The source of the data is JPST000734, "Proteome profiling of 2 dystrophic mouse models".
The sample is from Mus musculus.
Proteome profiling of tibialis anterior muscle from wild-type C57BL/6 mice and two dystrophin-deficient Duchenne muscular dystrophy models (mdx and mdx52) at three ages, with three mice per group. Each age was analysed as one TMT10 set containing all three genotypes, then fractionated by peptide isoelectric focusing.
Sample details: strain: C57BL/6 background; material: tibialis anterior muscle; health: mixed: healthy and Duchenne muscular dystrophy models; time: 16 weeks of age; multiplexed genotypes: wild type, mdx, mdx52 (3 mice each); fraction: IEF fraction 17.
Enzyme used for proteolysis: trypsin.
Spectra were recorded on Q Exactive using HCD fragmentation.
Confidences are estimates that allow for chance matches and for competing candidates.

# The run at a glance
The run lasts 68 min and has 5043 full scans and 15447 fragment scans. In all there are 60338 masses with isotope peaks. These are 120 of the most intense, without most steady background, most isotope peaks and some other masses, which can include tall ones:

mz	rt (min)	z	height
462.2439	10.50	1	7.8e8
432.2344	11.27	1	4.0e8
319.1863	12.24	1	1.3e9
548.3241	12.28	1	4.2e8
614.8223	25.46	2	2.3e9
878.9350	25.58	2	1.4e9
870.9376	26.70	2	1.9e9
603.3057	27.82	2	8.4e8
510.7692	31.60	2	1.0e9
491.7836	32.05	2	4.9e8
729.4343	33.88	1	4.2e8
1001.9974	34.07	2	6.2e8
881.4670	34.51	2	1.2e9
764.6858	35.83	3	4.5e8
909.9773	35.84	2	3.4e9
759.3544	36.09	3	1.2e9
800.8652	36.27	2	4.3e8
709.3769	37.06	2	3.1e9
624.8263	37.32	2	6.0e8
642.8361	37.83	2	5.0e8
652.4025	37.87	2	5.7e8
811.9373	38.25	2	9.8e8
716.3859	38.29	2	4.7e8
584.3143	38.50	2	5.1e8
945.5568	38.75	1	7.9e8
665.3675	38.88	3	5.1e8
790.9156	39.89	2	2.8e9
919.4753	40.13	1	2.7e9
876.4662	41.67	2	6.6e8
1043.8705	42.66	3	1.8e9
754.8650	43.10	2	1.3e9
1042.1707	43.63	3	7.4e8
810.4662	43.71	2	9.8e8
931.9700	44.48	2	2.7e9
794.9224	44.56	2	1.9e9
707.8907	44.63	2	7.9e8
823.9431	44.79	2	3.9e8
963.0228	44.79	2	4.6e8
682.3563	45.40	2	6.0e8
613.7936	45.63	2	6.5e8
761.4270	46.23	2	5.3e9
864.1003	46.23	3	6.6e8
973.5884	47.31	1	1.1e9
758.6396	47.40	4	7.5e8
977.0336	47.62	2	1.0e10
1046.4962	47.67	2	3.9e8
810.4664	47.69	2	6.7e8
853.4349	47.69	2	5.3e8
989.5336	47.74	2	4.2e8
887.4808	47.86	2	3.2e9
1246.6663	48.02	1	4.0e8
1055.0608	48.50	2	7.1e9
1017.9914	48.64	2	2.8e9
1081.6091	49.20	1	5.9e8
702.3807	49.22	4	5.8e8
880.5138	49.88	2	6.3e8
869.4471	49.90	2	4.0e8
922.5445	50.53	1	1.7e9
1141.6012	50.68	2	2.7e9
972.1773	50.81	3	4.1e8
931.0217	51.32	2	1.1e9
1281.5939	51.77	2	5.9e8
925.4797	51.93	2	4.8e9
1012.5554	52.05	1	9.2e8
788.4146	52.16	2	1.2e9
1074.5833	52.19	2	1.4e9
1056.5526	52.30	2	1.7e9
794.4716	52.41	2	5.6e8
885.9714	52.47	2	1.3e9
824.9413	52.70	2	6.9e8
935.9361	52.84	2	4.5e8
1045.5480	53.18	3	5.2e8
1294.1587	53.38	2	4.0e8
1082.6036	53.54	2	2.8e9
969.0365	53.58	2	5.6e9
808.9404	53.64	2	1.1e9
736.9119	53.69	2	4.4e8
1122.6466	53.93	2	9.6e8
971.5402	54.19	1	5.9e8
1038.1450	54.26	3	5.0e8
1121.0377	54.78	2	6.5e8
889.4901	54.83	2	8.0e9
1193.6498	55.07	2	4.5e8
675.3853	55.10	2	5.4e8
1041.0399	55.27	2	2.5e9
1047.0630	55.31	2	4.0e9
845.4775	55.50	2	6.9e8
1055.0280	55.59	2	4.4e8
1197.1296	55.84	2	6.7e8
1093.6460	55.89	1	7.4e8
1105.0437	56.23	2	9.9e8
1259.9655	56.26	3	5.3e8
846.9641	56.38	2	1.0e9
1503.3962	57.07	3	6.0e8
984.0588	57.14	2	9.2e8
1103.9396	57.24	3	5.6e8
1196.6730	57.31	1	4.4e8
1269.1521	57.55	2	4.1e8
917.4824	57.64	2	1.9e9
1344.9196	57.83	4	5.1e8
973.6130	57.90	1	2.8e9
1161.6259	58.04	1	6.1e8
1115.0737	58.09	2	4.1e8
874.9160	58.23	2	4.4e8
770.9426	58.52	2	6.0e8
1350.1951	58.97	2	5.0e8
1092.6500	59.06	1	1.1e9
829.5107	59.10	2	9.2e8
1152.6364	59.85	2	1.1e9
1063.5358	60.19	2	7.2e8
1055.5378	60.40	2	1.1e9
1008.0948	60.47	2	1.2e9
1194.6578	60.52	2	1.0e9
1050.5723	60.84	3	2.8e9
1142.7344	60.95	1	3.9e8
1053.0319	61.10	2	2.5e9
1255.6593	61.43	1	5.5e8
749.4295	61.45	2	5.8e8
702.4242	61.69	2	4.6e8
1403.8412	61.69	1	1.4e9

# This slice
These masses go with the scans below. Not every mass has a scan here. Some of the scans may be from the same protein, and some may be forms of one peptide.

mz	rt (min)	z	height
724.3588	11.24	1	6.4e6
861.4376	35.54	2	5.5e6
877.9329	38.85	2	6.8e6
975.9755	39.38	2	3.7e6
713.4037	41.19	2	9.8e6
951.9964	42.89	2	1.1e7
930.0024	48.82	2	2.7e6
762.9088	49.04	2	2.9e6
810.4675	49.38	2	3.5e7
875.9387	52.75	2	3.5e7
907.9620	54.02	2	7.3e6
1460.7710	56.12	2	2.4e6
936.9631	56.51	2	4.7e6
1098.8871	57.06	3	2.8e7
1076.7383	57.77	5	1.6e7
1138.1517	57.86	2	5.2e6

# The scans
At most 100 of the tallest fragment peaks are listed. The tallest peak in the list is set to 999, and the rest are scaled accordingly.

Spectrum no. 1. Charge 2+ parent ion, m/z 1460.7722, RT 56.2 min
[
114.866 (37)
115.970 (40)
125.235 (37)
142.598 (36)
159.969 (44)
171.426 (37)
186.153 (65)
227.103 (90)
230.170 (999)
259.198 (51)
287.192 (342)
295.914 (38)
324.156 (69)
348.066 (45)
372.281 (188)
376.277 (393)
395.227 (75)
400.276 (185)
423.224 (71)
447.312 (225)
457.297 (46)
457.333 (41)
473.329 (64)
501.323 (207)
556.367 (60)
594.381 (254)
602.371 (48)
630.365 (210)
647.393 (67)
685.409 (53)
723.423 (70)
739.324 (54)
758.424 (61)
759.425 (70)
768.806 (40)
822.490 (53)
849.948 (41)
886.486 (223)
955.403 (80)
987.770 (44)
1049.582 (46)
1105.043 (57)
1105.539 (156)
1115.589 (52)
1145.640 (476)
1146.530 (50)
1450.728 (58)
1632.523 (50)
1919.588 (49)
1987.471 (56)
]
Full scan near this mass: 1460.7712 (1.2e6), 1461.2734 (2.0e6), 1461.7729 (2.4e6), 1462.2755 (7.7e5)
Candidate peptides: {"(tmt)-GLTEQQTQFTSLPDPPEVEFAK(tmt)": 0.99}
Protein: Nebulin (Neb, A0A571BF58)
Peaks accounted for: y1 = 376.277; y2 = 447.312; y3 = 594.381; y4 = 723.423; y5 = 822.490; y8 = 1145.640; b1 = 287.192; b2 = 400.276; b3 = 501.323; b4 = 630.365; b5 = 758.424; b6 = 886.486; b8 = 1115.589; b11 = 1450.728; a1 = 259.198; a2 = 372.281; a3 = 473.329; a4 = 602.371; internal-PE = 227.103; internal-PPE = 324.156; internal-LPDP = 423.224; cleaved tag = 230.170

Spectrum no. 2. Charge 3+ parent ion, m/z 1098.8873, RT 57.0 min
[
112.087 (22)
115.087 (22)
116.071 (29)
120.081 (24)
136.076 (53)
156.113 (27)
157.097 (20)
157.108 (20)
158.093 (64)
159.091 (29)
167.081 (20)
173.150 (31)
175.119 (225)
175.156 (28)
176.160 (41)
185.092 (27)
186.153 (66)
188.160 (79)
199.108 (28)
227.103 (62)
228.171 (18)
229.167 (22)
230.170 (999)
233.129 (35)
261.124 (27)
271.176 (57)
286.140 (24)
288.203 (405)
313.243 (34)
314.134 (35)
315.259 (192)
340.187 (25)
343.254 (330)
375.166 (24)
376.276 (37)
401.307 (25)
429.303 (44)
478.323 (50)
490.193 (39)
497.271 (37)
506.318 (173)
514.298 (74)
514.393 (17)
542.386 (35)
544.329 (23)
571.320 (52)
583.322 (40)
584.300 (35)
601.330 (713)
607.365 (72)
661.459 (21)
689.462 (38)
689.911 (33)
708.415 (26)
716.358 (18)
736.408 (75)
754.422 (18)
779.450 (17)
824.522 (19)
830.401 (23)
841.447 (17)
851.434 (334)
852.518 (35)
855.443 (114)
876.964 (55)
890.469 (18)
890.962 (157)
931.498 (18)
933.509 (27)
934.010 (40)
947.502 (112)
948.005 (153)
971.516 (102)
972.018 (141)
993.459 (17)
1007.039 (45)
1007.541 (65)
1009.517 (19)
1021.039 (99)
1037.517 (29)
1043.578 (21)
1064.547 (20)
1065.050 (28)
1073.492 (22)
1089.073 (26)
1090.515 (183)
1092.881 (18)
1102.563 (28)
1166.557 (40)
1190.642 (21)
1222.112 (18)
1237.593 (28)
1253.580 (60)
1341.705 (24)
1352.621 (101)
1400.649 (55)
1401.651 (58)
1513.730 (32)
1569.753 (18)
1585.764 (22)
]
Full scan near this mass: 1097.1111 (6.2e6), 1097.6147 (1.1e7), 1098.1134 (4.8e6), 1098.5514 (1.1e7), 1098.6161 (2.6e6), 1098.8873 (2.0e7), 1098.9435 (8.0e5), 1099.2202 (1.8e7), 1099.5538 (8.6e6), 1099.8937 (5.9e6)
Candidate peptides: {"(tmt)-LYTEDWEADK(tmt)ALFYPYNDSPELR as its M+1 isotope": 0.99}
Protein: Nebulin (Neb, A0A571BF58)
Peaks accounted for: y1 = 175.119; y2 = 288.203; y4 = 514.298; y5 = 601.330; y6 = 716.358; y7 = 830.401; y8 = 993.459; y9 = 1090.515; y10 = 1253.580; y11 = 1400.649; y12 = 1513.730; y14++ = 971.516; y16++ = 1064.547; y18++ = 1222.112; b1 = 343.254; b2 = 506.318; b3 = 607.365; b4 = 736.408; b5 = 851.434; b6 = 1037.517; b7 = 1166.557; b8 = 1237.593; b9 = 1352.621; b10++ = 855.443; b11++ = 890.962; b12++ = 947.502; b13++ = 1021.039; b14++ = 1102.563; y1-H2O = 157.108; y1-NH3 = 158.093; y2-NH3 = 271.176; y4-NH3 = 497.271; y5-H2O = 583.322; y5-NH3 = 584.300; y9-NH3 = 1073.492; a1 = 315.259; a2 = 478.323; a4 = 708.415; a6 = 1009.517; parent-NH3+++ = 1092.881; internal-SP-CO = 157.097; internal-SP-H2O = 167.081; internal-SP = 185.092; internal-PE-CO = 199.108; internal-PE = 227.103; internal-YP-CO = 233.129; internal-YP = 261.124; internal-SPE = 314.134; internal-PEL = 340.187; internal-PYN = 375.166; internal-K(tmt)A-CO = 401.307; internal-K(tmt)A = 429.303; internal-PYND = 490.193; internal-K(tmt)AL = 542.386; internal-ADK(tmt) = 544.329; imm. R-NH3 = 112.087; imm. F = 120.081; imm. Y = 136.076; imm. W = 159.091; cleaved tag = 230.170; b12++ iso1 = 948.005; y14++ iso1 = 972.018; y16++ iso1 = 1065.050; y11 iso1 = 1401.651

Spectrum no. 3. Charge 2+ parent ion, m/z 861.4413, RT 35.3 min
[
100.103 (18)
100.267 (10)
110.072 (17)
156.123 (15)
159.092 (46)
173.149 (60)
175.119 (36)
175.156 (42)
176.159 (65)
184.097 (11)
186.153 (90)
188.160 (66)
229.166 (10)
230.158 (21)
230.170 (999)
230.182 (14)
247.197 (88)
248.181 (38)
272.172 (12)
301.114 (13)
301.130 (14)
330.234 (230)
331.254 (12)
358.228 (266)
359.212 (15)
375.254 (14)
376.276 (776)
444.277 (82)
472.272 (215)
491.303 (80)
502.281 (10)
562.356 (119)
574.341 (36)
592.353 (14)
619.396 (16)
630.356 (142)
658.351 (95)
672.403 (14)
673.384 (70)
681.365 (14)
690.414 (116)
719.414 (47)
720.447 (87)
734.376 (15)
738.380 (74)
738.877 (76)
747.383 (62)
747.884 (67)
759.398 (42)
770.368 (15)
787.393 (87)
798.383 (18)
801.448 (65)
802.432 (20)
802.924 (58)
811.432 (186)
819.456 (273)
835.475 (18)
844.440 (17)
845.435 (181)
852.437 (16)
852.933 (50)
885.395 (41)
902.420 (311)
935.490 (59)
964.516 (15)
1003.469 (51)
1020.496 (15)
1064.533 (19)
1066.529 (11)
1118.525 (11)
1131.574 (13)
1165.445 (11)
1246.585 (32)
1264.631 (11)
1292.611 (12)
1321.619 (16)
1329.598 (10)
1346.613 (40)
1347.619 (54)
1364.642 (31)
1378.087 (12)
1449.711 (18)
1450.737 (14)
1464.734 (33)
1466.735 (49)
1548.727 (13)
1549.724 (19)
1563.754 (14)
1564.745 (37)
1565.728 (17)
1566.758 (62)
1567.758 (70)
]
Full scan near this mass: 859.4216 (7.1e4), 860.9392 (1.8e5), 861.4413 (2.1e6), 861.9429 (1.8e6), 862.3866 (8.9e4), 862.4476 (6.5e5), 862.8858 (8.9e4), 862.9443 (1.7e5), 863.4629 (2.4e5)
Candidate peptides: {"(tmt)-QNWEDTK(succ)DK(tmt)": 0.90}
Protein: Nebulin (Neb, A0A571BF58)
Peaks accounted for: y1 = 376.276; y2 = 491.303; y3 = 719.414; y5 = 935.490; y6 = 1064.533; y8 = 1364.642; b1 = 358.228; b2 = 472.272; b3 = 658.351; b4 = 787.393; b5 = 902.420; b6 = 1003.469; b8 = 1346.613; y8-NH3 = 1347.619; b4-NH3 = 770.368; b5-NH3 = 885.395; a1 = 330.234; a2 = 444.277; a3 = 630.356; a4 = 759.398; parent-H2O++ = 852.437; parent-NH3++ = 852.933; internal-NW = 301.130; imm. W = 159.092; cleaved tag = 230.170

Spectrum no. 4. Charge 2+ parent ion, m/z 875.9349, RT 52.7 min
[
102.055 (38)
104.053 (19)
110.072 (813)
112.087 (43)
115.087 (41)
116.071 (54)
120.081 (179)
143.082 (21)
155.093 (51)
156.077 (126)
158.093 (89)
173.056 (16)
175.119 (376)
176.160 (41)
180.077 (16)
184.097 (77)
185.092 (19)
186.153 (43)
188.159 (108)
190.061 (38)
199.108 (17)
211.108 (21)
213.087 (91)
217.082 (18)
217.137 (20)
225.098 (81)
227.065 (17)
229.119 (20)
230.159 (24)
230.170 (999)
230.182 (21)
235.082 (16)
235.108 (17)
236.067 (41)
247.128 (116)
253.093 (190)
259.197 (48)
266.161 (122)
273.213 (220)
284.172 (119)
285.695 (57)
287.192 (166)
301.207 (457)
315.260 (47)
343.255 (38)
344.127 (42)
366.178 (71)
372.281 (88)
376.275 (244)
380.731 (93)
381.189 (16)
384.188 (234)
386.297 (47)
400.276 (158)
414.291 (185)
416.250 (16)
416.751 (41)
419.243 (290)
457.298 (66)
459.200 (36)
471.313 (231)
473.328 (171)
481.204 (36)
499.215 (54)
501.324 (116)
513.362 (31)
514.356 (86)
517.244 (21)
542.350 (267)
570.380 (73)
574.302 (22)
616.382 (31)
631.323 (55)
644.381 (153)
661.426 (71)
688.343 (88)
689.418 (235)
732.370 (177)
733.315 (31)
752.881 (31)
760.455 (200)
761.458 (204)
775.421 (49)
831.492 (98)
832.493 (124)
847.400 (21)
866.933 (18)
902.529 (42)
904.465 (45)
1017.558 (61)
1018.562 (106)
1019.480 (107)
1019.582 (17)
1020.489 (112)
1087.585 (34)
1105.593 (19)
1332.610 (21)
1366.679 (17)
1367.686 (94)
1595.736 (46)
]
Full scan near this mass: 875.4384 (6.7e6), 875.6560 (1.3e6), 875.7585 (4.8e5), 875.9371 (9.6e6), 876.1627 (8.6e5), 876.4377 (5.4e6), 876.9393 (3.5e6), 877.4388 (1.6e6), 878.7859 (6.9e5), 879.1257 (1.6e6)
Candidate peptides: {"(tmt)-GLTE(me)MEDTPDMLR": 0.90}
Protein: Nebulin (Neb, A0A571BF58)
Peaks accounted for: y1 = 175.119; y3 = 419.243; y5 = 631.323; y6 = 732.370; y7 = 847.400; b1 = 287.192; b2 = 400.276; b3 = 501.324; b4 = 644.381; b5 = 775.421; b6 = 904.465; b10 = 1332.610; y1-NH3 = 158.093; y4-NH3 = 517.244; a1 = 259.197; a2 = 372.281; a3 = 473.328; a4 = 616.382; parent-H2O++ = 866.933; internal-PDM = 344.127; imm. E = 102.055; imm. M = 104.053; imm. R-NH3 = 112.087; cleaved tag = 230.170

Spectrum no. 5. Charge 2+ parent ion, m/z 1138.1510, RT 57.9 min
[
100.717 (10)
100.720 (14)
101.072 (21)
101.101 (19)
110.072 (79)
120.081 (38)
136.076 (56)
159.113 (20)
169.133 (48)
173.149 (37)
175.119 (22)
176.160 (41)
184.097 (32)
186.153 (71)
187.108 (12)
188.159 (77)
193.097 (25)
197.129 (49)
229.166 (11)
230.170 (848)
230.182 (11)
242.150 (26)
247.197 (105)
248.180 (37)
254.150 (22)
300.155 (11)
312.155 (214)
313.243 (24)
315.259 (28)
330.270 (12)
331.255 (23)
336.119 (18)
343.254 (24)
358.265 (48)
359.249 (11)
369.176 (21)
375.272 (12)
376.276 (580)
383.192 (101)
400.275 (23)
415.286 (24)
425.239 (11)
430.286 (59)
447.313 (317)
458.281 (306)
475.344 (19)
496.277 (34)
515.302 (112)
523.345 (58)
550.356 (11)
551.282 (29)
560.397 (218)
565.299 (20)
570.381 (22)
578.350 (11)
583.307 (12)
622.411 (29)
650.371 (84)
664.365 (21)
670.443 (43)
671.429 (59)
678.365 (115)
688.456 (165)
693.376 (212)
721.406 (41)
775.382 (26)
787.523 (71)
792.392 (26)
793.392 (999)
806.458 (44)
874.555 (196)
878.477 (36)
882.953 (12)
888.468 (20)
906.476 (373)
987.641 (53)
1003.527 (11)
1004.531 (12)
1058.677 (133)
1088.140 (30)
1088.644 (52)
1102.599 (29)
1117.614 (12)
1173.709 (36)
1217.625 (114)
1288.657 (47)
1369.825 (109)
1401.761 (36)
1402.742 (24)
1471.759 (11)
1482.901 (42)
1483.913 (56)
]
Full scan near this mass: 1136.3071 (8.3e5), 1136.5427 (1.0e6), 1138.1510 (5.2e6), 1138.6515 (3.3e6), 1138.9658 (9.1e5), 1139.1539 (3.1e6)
Candidate peptides: {"(tmt)-K(succ)GYDLPVDAISVQLAK(tmt)": 0.90}
Protein: Nebulin (Neb, A0A571BF58)
Peaks accounted for: y1 = 376.276; y2 = 447.313; y3 = 560.397; y4 = 688.456; y5 = 787.523; y6 = 874.555; y7 = 987.641; y8 = 1058.677; y9 = 1173.709; y11 = 1369.825; y12 = 1482.901; b1 = 458.281; b2 = 515.302; b3 = 678.365; b4 = 793.392; b5 = 906.476; b6 = 1003.527; b7 = 1102.599; b8 = 1217.625; b9 = 1288.657; y1-H2O = 358.265; y1-NH3 = 359.249; y4-H2O = 670.443; y4-NH3 = 671.429; y9-H2O++ = 578.350; b4-H2O = 775.382; b5-H2O = 888.468; b11-NH3 = 1471.759; a1 = 430.286; a3 = 650.371; a5 = 878.477; internal-SV-CO = 159.113; internal-PV-CO = 169.133; internal-SV = 187.108; internal-PV = 197.129; internal-QL = 242.150; internal-DAI = 300.155; internal-PVD = 312.155; internal-GYD = 336.119; internal-PVDA = 383.192; internal-DLPV = 425.239; internal-PVDAI = 496.277; internal-PVDAIS = 583.307; imm. Q = 101.072; imm. Y = 136.076; cleaved tag = 230.170; b6 iso1 = 1004.531; y12 iso1 = 1483.913

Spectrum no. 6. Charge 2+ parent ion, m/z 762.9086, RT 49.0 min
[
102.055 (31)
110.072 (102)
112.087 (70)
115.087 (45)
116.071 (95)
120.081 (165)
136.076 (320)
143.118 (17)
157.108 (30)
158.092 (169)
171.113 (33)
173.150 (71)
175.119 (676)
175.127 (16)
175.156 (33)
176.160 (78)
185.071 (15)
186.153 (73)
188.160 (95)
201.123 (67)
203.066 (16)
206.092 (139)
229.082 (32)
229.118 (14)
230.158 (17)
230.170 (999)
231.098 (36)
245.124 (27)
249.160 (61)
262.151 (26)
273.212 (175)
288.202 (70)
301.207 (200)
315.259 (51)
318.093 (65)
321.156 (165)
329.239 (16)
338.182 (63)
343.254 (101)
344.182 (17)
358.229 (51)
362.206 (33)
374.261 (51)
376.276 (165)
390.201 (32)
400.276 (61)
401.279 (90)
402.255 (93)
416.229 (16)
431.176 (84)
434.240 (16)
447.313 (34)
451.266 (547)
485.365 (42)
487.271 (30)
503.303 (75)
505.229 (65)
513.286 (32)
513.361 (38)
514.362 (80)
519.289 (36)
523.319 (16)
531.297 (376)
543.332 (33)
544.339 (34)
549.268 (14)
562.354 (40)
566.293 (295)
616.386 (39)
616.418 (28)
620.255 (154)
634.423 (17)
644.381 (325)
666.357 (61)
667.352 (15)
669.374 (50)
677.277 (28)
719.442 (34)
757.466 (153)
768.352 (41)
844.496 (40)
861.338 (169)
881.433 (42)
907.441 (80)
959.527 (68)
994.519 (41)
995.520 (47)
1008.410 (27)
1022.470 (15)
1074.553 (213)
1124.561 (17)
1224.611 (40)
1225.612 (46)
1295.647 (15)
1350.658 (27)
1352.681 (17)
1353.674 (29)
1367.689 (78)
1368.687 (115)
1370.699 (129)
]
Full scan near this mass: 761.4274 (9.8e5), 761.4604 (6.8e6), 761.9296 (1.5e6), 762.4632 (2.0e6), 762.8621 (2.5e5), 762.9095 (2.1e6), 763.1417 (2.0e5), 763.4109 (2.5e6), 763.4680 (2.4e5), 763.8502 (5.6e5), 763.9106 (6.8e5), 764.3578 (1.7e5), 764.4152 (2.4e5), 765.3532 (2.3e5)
Candidate peptides: {"(tmt)-ATEILSDN(deam)IYR": 0.99}
Protein: Nebulin (Neb, A0A571BF58)
Peaks accounted for: y1 = 175.119; y2 = 338.182; y3 = 451.266; y4 = 566.293; y6 = 768.352; y7 = 881.433; y8 = 994.519; y10 = 1224.611; b1 = 301.207; b2 = 402.255; b3 = 531.297; b4 = 644.381; b5 = 757.466; b6 = 844.496; b7 = 959.527; b8 = 1074.553; y1-H2O = 157.108; y1-NH3 = 158.092; y2-NH3 = 321.156; y3-NH3 = 434.240; y4-NH3 = 549.268; b3-H2O = 513.286; a1 = 273.212; a2 = 374.261; a3 = 503.303; a4 = 616.386; internal-LS = 201.123; internal-SD = 203.066; internal-N(deam)I = 229.118; internal-TE = 231.098; internal-SDN(deam) = 318.093; internal-TEI = 344.182; internal-LSDN(deam) = 431.176; imm. E = 102.055; imm. R-NH3 = 112.087; imm. Y = 136.076; cleaved tag = 230.170; y8 iso1 = 995.520; y10 iso1 = 1225.612

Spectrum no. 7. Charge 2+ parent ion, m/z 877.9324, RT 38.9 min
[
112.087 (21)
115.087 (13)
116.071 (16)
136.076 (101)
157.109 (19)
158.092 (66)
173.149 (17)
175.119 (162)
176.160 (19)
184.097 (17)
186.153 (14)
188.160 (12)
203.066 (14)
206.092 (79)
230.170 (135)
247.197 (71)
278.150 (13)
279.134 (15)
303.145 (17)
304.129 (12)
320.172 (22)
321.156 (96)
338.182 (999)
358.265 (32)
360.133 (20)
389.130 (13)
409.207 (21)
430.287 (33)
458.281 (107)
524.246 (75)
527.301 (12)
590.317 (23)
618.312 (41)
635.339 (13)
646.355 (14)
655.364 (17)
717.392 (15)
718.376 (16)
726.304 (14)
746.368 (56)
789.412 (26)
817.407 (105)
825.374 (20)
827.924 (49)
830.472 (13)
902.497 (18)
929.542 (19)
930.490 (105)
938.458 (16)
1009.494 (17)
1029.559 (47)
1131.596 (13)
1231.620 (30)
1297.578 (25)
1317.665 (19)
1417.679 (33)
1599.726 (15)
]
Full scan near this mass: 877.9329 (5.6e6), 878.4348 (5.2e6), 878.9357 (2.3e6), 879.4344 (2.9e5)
Candidate peptides: {"(tmt)-K(succ)C(cam)QALVSDADYR": 0.90}
Protein: Nebulin (Neb, A0A571BF58)
Peaks accounted for: y1 = 175.119; y2 = 338.182; y4 = 524.246; y6 = 726.304; y7 = 825.374; y8 = 938.458; y9 = 1009.494; y11 = 1297.578; b1 = 458.281; b2 = 618.312; b3 = 746.368; b4 = 817.407; b5 = 930.490; b6 = 1029.559; b8 = 1231.620; b10 = 1417.679; y1-H2O = 157.109; y1-NH3 = 158.092; y2-H2O = 320.172; y2-NH3 = 321.156; a1 = 430.287; a2 = 590.317; a3 = 718.376; a4 = 789.412; a5 = 902.497; internal-SD = 203.066; internal-C(cam)QA = 360.133; internal-SDAD = 389.130; imm. R-NH3 = 112.087; imm. Y = 136.076; cleaved tag = 230.170

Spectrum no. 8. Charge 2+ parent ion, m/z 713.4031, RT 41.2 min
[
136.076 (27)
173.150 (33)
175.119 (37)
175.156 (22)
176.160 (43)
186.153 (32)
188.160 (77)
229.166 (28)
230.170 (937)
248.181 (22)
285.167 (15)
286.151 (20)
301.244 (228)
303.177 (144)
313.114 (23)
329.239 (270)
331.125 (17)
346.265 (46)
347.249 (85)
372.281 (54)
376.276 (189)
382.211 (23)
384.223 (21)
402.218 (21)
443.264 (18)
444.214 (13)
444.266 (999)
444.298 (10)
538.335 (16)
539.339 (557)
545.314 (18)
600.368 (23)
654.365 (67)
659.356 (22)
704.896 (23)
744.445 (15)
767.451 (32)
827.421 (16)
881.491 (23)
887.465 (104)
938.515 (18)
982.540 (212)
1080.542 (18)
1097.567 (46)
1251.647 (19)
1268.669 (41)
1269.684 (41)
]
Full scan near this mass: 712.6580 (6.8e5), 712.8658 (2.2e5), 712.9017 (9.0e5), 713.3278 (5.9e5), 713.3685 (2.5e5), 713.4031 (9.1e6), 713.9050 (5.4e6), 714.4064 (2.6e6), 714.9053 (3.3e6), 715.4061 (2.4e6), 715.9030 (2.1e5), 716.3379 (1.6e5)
Candidate peptides: {"(tmt)-VN(deam)TNLDYK(tmt)": 0.99}
Protein: Nebulin (Neb, A0A571BF58)
Peaks accounted for: y1 = 376.276; y2 = 539.339; y3 = 654.365; y4 = 767.451; y5 = 881.491; y6 = 982.540; y7 = 1097.567; b1 = 329.239; b2 = 444.266; b3 = 545.314; b4 = 659.356; b6 = 887.465; y7-NH3 = 1080.542; a1 = 301.244; parent-NH3++ = 704.896; internal-N(deam)TN-H2O = 313.114; internal-N(deam)TN = 331.125; imm. Y = 136.076; cleaved tag = 230.170

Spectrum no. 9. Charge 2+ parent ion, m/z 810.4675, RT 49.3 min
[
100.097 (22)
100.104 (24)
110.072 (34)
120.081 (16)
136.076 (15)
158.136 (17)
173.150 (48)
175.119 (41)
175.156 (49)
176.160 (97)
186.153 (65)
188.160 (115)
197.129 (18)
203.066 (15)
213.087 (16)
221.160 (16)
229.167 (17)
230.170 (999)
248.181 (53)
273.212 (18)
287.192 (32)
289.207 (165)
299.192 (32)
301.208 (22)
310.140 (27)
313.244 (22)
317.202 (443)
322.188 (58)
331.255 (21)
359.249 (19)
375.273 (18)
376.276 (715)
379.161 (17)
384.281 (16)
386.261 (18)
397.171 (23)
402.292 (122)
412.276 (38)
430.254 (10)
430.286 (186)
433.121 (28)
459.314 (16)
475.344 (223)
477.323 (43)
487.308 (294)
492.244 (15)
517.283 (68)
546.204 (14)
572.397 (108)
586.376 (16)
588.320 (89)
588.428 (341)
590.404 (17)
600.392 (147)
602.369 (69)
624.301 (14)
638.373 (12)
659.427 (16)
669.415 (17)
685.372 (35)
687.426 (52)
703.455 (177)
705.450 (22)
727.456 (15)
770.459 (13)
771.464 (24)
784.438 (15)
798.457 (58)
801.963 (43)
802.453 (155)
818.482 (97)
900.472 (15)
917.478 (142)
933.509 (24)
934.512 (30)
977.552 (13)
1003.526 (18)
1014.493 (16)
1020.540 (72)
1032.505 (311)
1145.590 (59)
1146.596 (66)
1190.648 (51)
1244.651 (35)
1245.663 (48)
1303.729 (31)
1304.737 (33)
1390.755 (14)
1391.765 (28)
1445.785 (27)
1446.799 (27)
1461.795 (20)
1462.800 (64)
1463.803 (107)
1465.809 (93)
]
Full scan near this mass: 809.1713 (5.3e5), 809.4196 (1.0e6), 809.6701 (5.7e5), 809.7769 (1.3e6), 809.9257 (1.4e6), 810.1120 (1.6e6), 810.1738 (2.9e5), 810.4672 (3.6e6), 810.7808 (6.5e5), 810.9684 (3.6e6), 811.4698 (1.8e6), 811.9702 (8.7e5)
Candidate peptides: {"(tmt)-SLGLSDDDIVK(tmt)": 0.99}
Protein: Leucine--tRNA ligase, cytoplasmic (Lars1, Q8BMJ2)
Peaks accounted for: y1 = 376.276; y2 = 475.344; y3 = 588.428; y4 = 703.455; y5 = 818.482; y6 = 933.509; y7 = 1020.540; y9 = 1190.648; y10 = 1303.729; b1 = 317.202; b2 = 430.286; b3 = 487.308; b4 = 600.392; b5 = 687.426; b6 = 802.453; b7 = 917.478; b8 = 1032.505; b9 = 1145.590; b10 = 1244.651; y1-NH3 = 359.249; b2-H2O = 412.276; b5-H2O = 669.415; b6-H2O = 784.438; b8-H2O = 1014.493; a1 = 289.207; a2 = 402.292; a3 = 459.314; a4 = 572.397; a5 = 659.427; internal-SD = 203.066; internal-SDDD = 433.121; cleaved tag = 230.170; b9 iso1 = 1146.596; b10 iso1 = 1245.663; y10 iso1 = 1304.737

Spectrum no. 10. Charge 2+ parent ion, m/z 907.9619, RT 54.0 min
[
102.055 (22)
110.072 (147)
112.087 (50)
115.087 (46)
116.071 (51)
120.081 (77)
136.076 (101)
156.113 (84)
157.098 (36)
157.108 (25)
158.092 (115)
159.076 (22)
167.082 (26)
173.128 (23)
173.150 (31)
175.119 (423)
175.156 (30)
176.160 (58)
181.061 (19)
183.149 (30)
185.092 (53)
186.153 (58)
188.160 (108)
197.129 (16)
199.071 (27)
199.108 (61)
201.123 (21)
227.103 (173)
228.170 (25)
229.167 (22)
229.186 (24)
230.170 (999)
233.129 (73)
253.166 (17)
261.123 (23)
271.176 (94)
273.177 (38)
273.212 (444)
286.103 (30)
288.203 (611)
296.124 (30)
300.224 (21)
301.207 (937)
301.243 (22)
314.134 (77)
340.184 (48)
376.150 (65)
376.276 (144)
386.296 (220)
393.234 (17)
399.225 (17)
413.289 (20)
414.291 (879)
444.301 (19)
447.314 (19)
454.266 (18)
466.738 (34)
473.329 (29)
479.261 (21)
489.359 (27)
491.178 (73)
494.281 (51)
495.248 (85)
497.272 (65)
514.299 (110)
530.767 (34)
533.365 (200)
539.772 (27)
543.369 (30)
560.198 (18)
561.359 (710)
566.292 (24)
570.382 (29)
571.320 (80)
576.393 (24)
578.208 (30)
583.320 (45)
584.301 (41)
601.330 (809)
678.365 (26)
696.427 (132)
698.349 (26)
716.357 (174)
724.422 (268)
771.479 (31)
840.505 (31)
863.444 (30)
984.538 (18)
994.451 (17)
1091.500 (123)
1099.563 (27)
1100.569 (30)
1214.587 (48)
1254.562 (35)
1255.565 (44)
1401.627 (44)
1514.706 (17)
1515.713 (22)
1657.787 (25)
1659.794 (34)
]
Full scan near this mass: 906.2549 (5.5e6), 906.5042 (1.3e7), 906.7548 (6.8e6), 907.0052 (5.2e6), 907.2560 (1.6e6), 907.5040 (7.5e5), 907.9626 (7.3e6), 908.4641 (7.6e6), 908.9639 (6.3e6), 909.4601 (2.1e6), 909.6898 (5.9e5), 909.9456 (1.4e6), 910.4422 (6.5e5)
Candidate peptides: {"(tmt)-ALFYPYN(deam)DSPELR": 0.99}
Protein: Nebulin (Neb, A0A571BF58)
Peaks accounted for: y1 = 175.119; y2 = 288.203; y4 = 514.299; y5 = 601.330; y6 = 716.357; y8 = 994.451; y9 = 1091.500; y10 = 1254.562; y11 = 1401.627; y12 = 1514.706; b1 = 301.207; b2 = 414.291; b3 = 561.359; b4 = 724.422; b6 = 984.538; b7 = 1099.563; b8 = 1214.587; y1-H2O = 157.108; y1-NH3 = 158.092; y2-NH3 = 271.176; y4-NH3 = 497.272; y5-H2O = 583.320; y5-NH3 = 584.301; y6-H2O = 698.349; a1 = 273.212; a2 = 386.296; a3 = 533.365; a4 = 696.427; internal-SP-CO = 157.098; internal-SP-H2O = 167.082; internal-SP = 185.092; internal-PE-CO = 199.108; internal-PE = 227.103; internal-YP-CO = 233.129; internal-YP = 261.123; internal-SPE-H2O = 296.124; internal-SPE = 314.134; internal-PEL = 340.184; internal-PYN(deam) = 376.150; internal-PYN(deam)D = 491.178; internal-PYN(deam)DS = 578.208; imm. E = 102.055; imm. R-NH3 = 112.087; imm. F = 120.081; imm. Y = 136.076; cleaved tag = 230.170; b7 iso1 = 1100.569; y10 iso1 = 1255.565; y12 iso1 = 1515.713

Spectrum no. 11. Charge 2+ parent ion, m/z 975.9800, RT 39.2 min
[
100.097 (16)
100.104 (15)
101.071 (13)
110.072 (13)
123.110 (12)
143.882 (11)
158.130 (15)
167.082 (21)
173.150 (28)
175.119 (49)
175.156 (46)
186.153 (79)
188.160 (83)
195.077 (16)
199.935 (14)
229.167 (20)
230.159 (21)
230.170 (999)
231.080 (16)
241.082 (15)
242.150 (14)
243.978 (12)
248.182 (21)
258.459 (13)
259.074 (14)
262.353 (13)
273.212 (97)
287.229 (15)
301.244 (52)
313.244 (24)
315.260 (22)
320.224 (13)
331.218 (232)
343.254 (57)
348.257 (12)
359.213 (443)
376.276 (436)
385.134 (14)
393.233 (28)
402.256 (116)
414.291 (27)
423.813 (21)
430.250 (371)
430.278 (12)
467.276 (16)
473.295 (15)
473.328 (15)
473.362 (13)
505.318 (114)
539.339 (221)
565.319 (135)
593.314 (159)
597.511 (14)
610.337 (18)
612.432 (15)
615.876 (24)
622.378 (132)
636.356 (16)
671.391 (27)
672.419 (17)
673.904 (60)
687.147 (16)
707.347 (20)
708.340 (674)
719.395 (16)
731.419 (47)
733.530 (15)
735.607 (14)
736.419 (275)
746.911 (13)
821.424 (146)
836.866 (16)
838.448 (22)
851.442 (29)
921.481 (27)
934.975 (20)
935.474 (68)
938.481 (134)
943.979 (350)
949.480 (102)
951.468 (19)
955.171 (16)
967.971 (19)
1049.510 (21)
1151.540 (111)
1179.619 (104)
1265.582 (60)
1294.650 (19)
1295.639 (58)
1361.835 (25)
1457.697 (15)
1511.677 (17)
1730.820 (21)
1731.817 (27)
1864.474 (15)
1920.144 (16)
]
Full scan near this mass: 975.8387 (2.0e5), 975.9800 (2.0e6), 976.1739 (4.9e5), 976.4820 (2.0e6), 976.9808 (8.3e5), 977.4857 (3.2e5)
Candidate peptides: {"(tmt)-Q(deam)AYDLQSDNM(ox)YK(tmt)": 0.99}
Protein: Nebulin (Neb, A0A571BF58)
Peaks accounted for: y1 = 376.276; y2 = 539.339; b1 = 359.213; b2 = 430.250; b3 = 593.314; b4 = 708.340; b5 = 821.424; b6 = 949.480; b8 = 1151.540; b9 = 1265.582; y3-CH4SO = 622.378; y4-CH4SO = 736.419; y5-CH4SO = 851.442; y6-CH4SO = 938.481; y8-CH4SO = 1179.619; y9-CH4SO = 1294.650; b11-CH4SO = 1511.677; a1 = 331.218; a2 = 402.256; a3 = 565.319; a6 = 921.481; parent-CH4SO++ = 943.979; internal-LQ = 242.150; imm. Q = 101.071; cleaved tag = 230.170

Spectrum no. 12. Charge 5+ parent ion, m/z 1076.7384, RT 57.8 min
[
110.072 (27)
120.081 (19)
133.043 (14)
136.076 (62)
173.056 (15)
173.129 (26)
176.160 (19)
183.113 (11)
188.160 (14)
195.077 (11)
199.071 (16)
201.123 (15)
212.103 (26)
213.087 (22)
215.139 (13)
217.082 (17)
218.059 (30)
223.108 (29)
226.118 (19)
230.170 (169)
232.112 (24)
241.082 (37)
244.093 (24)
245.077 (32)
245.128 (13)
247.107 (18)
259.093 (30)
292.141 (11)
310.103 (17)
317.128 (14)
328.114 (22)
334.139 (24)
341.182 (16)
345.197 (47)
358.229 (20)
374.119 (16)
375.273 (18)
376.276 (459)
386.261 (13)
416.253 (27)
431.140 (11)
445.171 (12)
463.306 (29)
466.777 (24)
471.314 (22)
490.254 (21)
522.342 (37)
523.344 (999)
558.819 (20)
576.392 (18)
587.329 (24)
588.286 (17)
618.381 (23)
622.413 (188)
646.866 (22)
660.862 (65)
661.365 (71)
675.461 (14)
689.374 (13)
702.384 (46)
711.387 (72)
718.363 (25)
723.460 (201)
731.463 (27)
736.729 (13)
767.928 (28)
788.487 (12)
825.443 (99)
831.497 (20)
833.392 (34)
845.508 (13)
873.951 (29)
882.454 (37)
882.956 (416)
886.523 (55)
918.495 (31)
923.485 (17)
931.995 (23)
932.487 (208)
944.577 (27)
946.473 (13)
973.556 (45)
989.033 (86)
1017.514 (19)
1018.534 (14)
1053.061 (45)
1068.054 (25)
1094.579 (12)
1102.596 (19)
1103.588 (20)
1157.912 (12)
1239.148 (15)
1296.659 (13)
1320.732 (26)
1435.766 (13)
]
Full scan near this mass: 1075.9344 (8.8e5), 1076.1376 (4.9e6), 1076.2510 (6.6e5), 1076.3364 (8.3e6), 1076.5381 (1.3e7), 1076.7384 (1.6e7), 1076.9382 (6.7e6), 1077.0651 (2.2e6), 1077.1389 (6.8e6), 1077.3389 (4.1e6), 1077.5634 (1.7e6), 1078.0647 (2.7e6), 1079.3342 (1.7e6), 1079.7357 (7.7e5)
Candidate peptides: no reliable match

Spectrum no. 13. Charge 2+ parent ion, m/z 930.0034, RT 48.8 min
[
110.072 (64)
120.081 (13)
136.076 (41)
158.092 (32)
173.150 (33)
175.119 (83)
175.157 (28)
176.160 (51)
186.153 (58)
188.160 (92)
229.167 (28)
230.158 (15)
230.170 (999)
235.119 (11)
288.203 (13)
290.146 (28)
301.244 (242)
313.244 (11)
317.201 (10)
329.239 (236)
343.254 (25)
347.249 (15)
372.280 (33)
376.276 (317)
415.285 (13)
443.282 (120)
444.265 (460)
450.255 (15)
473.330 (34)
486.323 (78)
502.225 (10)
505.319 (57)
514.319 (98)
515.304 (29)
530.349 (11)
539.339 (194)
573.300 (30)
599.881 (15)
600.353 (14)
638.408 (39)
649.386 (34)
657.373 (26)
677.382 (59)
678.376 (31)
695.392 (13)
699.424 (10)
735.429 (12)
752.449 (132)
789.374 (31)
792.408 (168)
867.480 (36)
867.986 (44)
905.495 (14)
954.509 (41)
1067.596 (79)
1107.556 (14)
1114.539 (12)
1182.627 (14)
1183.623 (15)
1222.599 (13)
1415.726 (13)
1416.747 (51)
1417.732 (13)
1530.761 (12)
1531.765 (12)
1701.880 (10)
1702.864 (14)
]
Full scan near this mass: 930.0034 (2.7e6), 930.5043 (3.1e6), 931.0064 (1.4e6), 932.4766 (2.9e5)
Candidate peptides: {"(tmt)-VNAYN(deam)LSDNVYK(tmt)": 0.98}
Protein: Nebulin (Neb, A0A571BF58)
Peaks accounted for: y1 = 376.276; y2 = 539.339; y3 = 638.408; y4 = 752.449; y5 = 867.480; y6 = 954.509; y7 = 1067.596; y8 = 1182.627; y11 = 1530.761; b1 = 329.239; b2 = 443.282; b3 = 514.319; b4 = 677.382; b5 = 792.408; b6 = 905.495; b8 = 1107.556; y4-NH3 = 735.429; a1 = 301.244; a2 = 415.285; a3 = 486.323; a4 = 649.386; imm. Y = 136.076; cleaved tag = 230.170; y8 iso1 = 1183.623; y11 iso1 = 1531.765

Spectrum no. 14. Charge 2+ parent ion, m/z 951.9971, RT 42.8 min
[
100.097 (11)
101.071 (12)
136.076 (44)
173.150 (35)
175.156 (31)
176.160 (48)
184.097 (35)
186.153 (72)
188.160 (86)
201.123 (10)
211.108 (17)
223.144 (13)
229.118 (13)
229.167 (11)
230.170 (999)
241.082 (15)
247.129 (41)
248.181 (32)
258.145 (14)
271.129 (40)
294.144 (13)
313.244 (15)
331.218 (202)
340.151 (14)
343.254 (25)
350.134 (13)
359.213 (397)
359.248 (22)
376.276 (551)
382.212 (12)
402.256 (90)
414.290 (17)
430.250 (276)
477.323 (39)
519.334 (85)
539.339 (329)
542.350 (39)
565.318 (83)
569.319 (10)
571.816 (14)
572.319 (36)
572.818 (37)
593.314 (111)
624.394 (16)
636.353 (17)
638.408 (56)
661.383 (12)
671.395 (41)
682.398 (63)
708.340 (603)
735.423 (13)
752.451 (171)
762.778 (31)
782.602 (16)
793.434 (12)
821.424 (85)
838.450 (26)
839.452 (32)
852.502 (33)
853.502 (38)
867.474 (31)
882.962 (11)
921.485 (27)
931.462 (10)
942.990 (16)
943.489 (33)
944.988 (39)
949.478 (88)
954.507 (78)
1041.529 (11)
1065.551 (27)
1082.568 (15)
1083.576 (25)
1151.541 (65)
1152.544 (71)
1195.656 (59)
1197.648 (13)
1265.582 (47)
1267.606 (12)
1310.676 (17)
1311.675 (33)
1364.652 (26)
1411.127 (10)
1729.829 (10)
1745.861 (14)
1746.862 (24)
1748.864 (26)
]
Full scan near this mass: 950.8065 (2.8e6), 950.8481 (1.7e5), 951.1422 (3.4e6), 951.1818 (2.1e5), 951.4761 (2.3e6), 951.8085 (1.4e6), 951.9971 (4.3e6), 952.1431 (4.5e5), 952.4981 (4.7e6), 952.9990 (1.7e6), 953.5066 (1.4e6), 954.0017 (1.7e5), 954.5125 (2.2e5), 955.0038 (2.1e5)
Candidate peptides: {"(tmt)-Q(deam)AYDLQSDNVYK(tmt)": 0.99}
Protein: Nebulin (Neb, A0A571BF58)
Peaks accounted for: y1 = 376.276; y2 = 539.339; y3 = 638.408; y4 = 752.451; y5 = 867.474; y6 = 954.507; y7 = 1082.568; y8 = 1195.656; y9 = 1310.676; b1 = 359.213; b2 = 430.250; b3 = 593.314; b4 = 708.340; b5 = 821.424; b6 = 949.478; b8 = 1151.541; b9 = 1265.582; b10 = 1364.652; y1-NH3 = 359.248; y4-NH3 = 735.423; y7-NH3 = 1065.551; a1 = 331.218; a2 = 402.256; a3 = 565.318; a5 = 793.434; a6 = 921.485; parent-H2O++ = 942.990; parent-NH3++ = 943.489; internal-DL-CO = 201.123; internal-DL = 229.118; internal-AYD = 350.134; imm. Q = 101.071; imm. Y = 136.076; cleaved tag = 230.170; b8 iso1 = 1152.544

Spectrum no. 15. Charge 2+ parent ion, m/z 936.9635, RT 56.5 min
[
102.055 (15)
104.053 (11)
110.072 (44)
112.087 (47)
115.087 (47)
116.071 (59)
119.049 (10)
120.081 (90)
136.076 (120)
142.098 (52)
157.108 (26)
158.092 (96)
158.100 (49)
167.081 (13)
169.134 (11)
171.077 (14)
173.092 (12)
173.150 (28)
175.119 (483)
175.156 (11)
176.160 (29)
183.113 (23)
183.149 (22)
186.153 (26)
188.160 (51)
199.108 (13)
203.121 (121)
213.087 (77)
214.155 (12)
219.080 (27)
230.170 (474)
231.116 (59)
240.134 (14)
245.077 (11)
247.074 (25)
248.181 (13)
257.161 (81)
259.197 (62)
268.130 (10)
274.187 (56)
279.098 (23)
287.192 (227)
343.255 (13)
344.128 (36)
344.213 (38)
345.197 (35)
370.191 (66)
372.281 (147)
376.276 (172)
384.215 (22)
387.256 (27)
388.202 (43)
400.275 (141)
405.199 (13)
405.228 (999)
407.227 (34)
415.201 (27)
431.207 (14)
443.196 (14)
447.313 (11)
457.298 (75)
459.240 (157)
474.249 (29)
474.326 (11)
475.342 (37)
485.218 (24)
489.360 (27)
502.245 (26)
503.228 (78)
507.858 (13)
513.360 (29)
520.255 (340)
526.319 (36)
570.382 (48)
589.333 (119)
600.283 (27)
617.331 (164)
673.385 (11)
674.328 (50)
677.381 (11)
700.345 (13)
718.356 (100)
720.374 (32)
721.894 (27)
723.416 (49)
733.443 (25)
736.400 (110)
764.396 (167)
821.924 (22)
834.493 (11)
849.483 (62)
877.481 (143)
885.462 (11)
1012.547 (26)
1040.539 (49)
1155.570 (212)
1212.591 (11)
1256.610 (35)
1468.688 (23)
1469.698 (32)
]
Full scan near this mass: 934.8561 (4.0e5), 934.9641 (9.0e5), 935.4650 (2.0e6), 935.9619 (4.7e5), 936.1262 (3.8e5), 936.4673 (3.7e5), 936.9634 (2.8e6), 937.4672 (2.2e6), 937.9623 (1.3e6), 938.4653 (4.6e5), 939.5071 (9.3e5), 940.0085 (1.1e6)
Candidate peptides: {"(tmt)-GLGC(cam)FLYDTPDMVR": 0.99}
Protein: Nebulin (Neb, A0A571BF58)
Peaks accounted for: y1 = 175.119; y2 = 274.187; y3 = 405.228; y4 = 520.255; y6 = 718.356; b1 = 287.192; b2 = 400.275; b3 = 457.298; b4 = 617.331; b5 = 764.396; b6 = 877.481; b7 = 1040.539; b8 = 1155.570; b9 = 1256.610; b11 = 1468.688; y1-H2O = 157.108; y1-NH3 = 158.092; y2-NH3 = 257.161; y3-NH3 = 388.202; y4-H2O = 502.245; y4-NH3 = 503.228; y5-NH3 = 600.283; y6-H2O = 700.345; a1 = 259.197; a2 = 372.281; a4 = 589.333; a5 = 736.400; a6 = 849.483; a7 = 1012.547; internal-TP = 199.108; internal-MV-CO = 203.121; internal-PD = 213.087; internal-DM-CO = 219.080; internal-MV = 231.116; internal-DM = 247.074; internal-YD = 279.098; internal-PDM = 344.128; internal-PDMV = 443.196; imm. M = 104.053; imm. R-NH3 = 112.087; imm. F = 120.081; imm. Y = 136.076; cleaved tag = 230.170; b11 iso1 = 1469.698

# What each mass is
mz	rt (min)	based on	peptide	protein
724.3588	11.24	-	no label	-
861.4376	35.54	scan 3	(tmt)-QNWEDTK(succ)DK(tmt)	Neb
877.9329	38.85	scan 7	(tmt)-K(succ)C(cam)QALVSDADYR	Neb
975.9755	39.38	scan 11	(tmt)-Q(deam)AYDLQSDNM(ox)YK(tmt)	Neb
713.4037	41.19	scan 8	(tmt)-VN(deam)TNLDYK(tmt)	Neb
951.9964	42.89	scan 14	(tmt)-Q(deam)AYDLQSDNVYK(tmt)	Neb
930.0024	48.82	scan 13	(tmt)-VNAYN(deam)LSDNVYK(tmt)	Neb
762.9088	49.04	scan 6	(tmt)-ATEILSDN(deam)IYR	Neb
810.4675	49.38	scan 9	(tmt)-SLGLSDDDIVK(tmt)	Lars1
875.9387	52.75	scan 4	(tmt)-GLTE(me)MEDTPDMLR	Neb
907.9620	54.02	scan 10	(tmt)-ALFYPYN(deam)DSPELR	Neb
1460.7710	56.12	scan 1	(tmt)-GLTEQQTQFTSLPDPPEVEFAK(tmt)	Neb
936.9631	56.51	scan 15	(tmt)-GLGC(cam)FLYDTPDMVR	Neb
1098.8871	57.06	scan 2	(tmt)-LYTEDWEADK(tmt)ALFYPYNDSPELR as its M+1 isotope	Neb
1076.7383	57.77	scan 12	no label	-
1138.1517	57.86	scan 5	(tmt)-K(succ)GYDLPVDAISVQLAK(tmt)	Neb

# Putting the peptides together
- Scans 1, 2, 3, 4, 5, 6, 7, 8, 10, 11, 13, 14 and 15: 13 peptides of Nebulin (Neb, A0A571BF58). These scans cover residues 169-177, 201-223, 240-261, 546-557, 2277-2292, 2366-2377, 2640-2651, 2883-2894, 3648-3658, 5824-5837, 6300-6307 and 6745-6757 of its 7523 residues.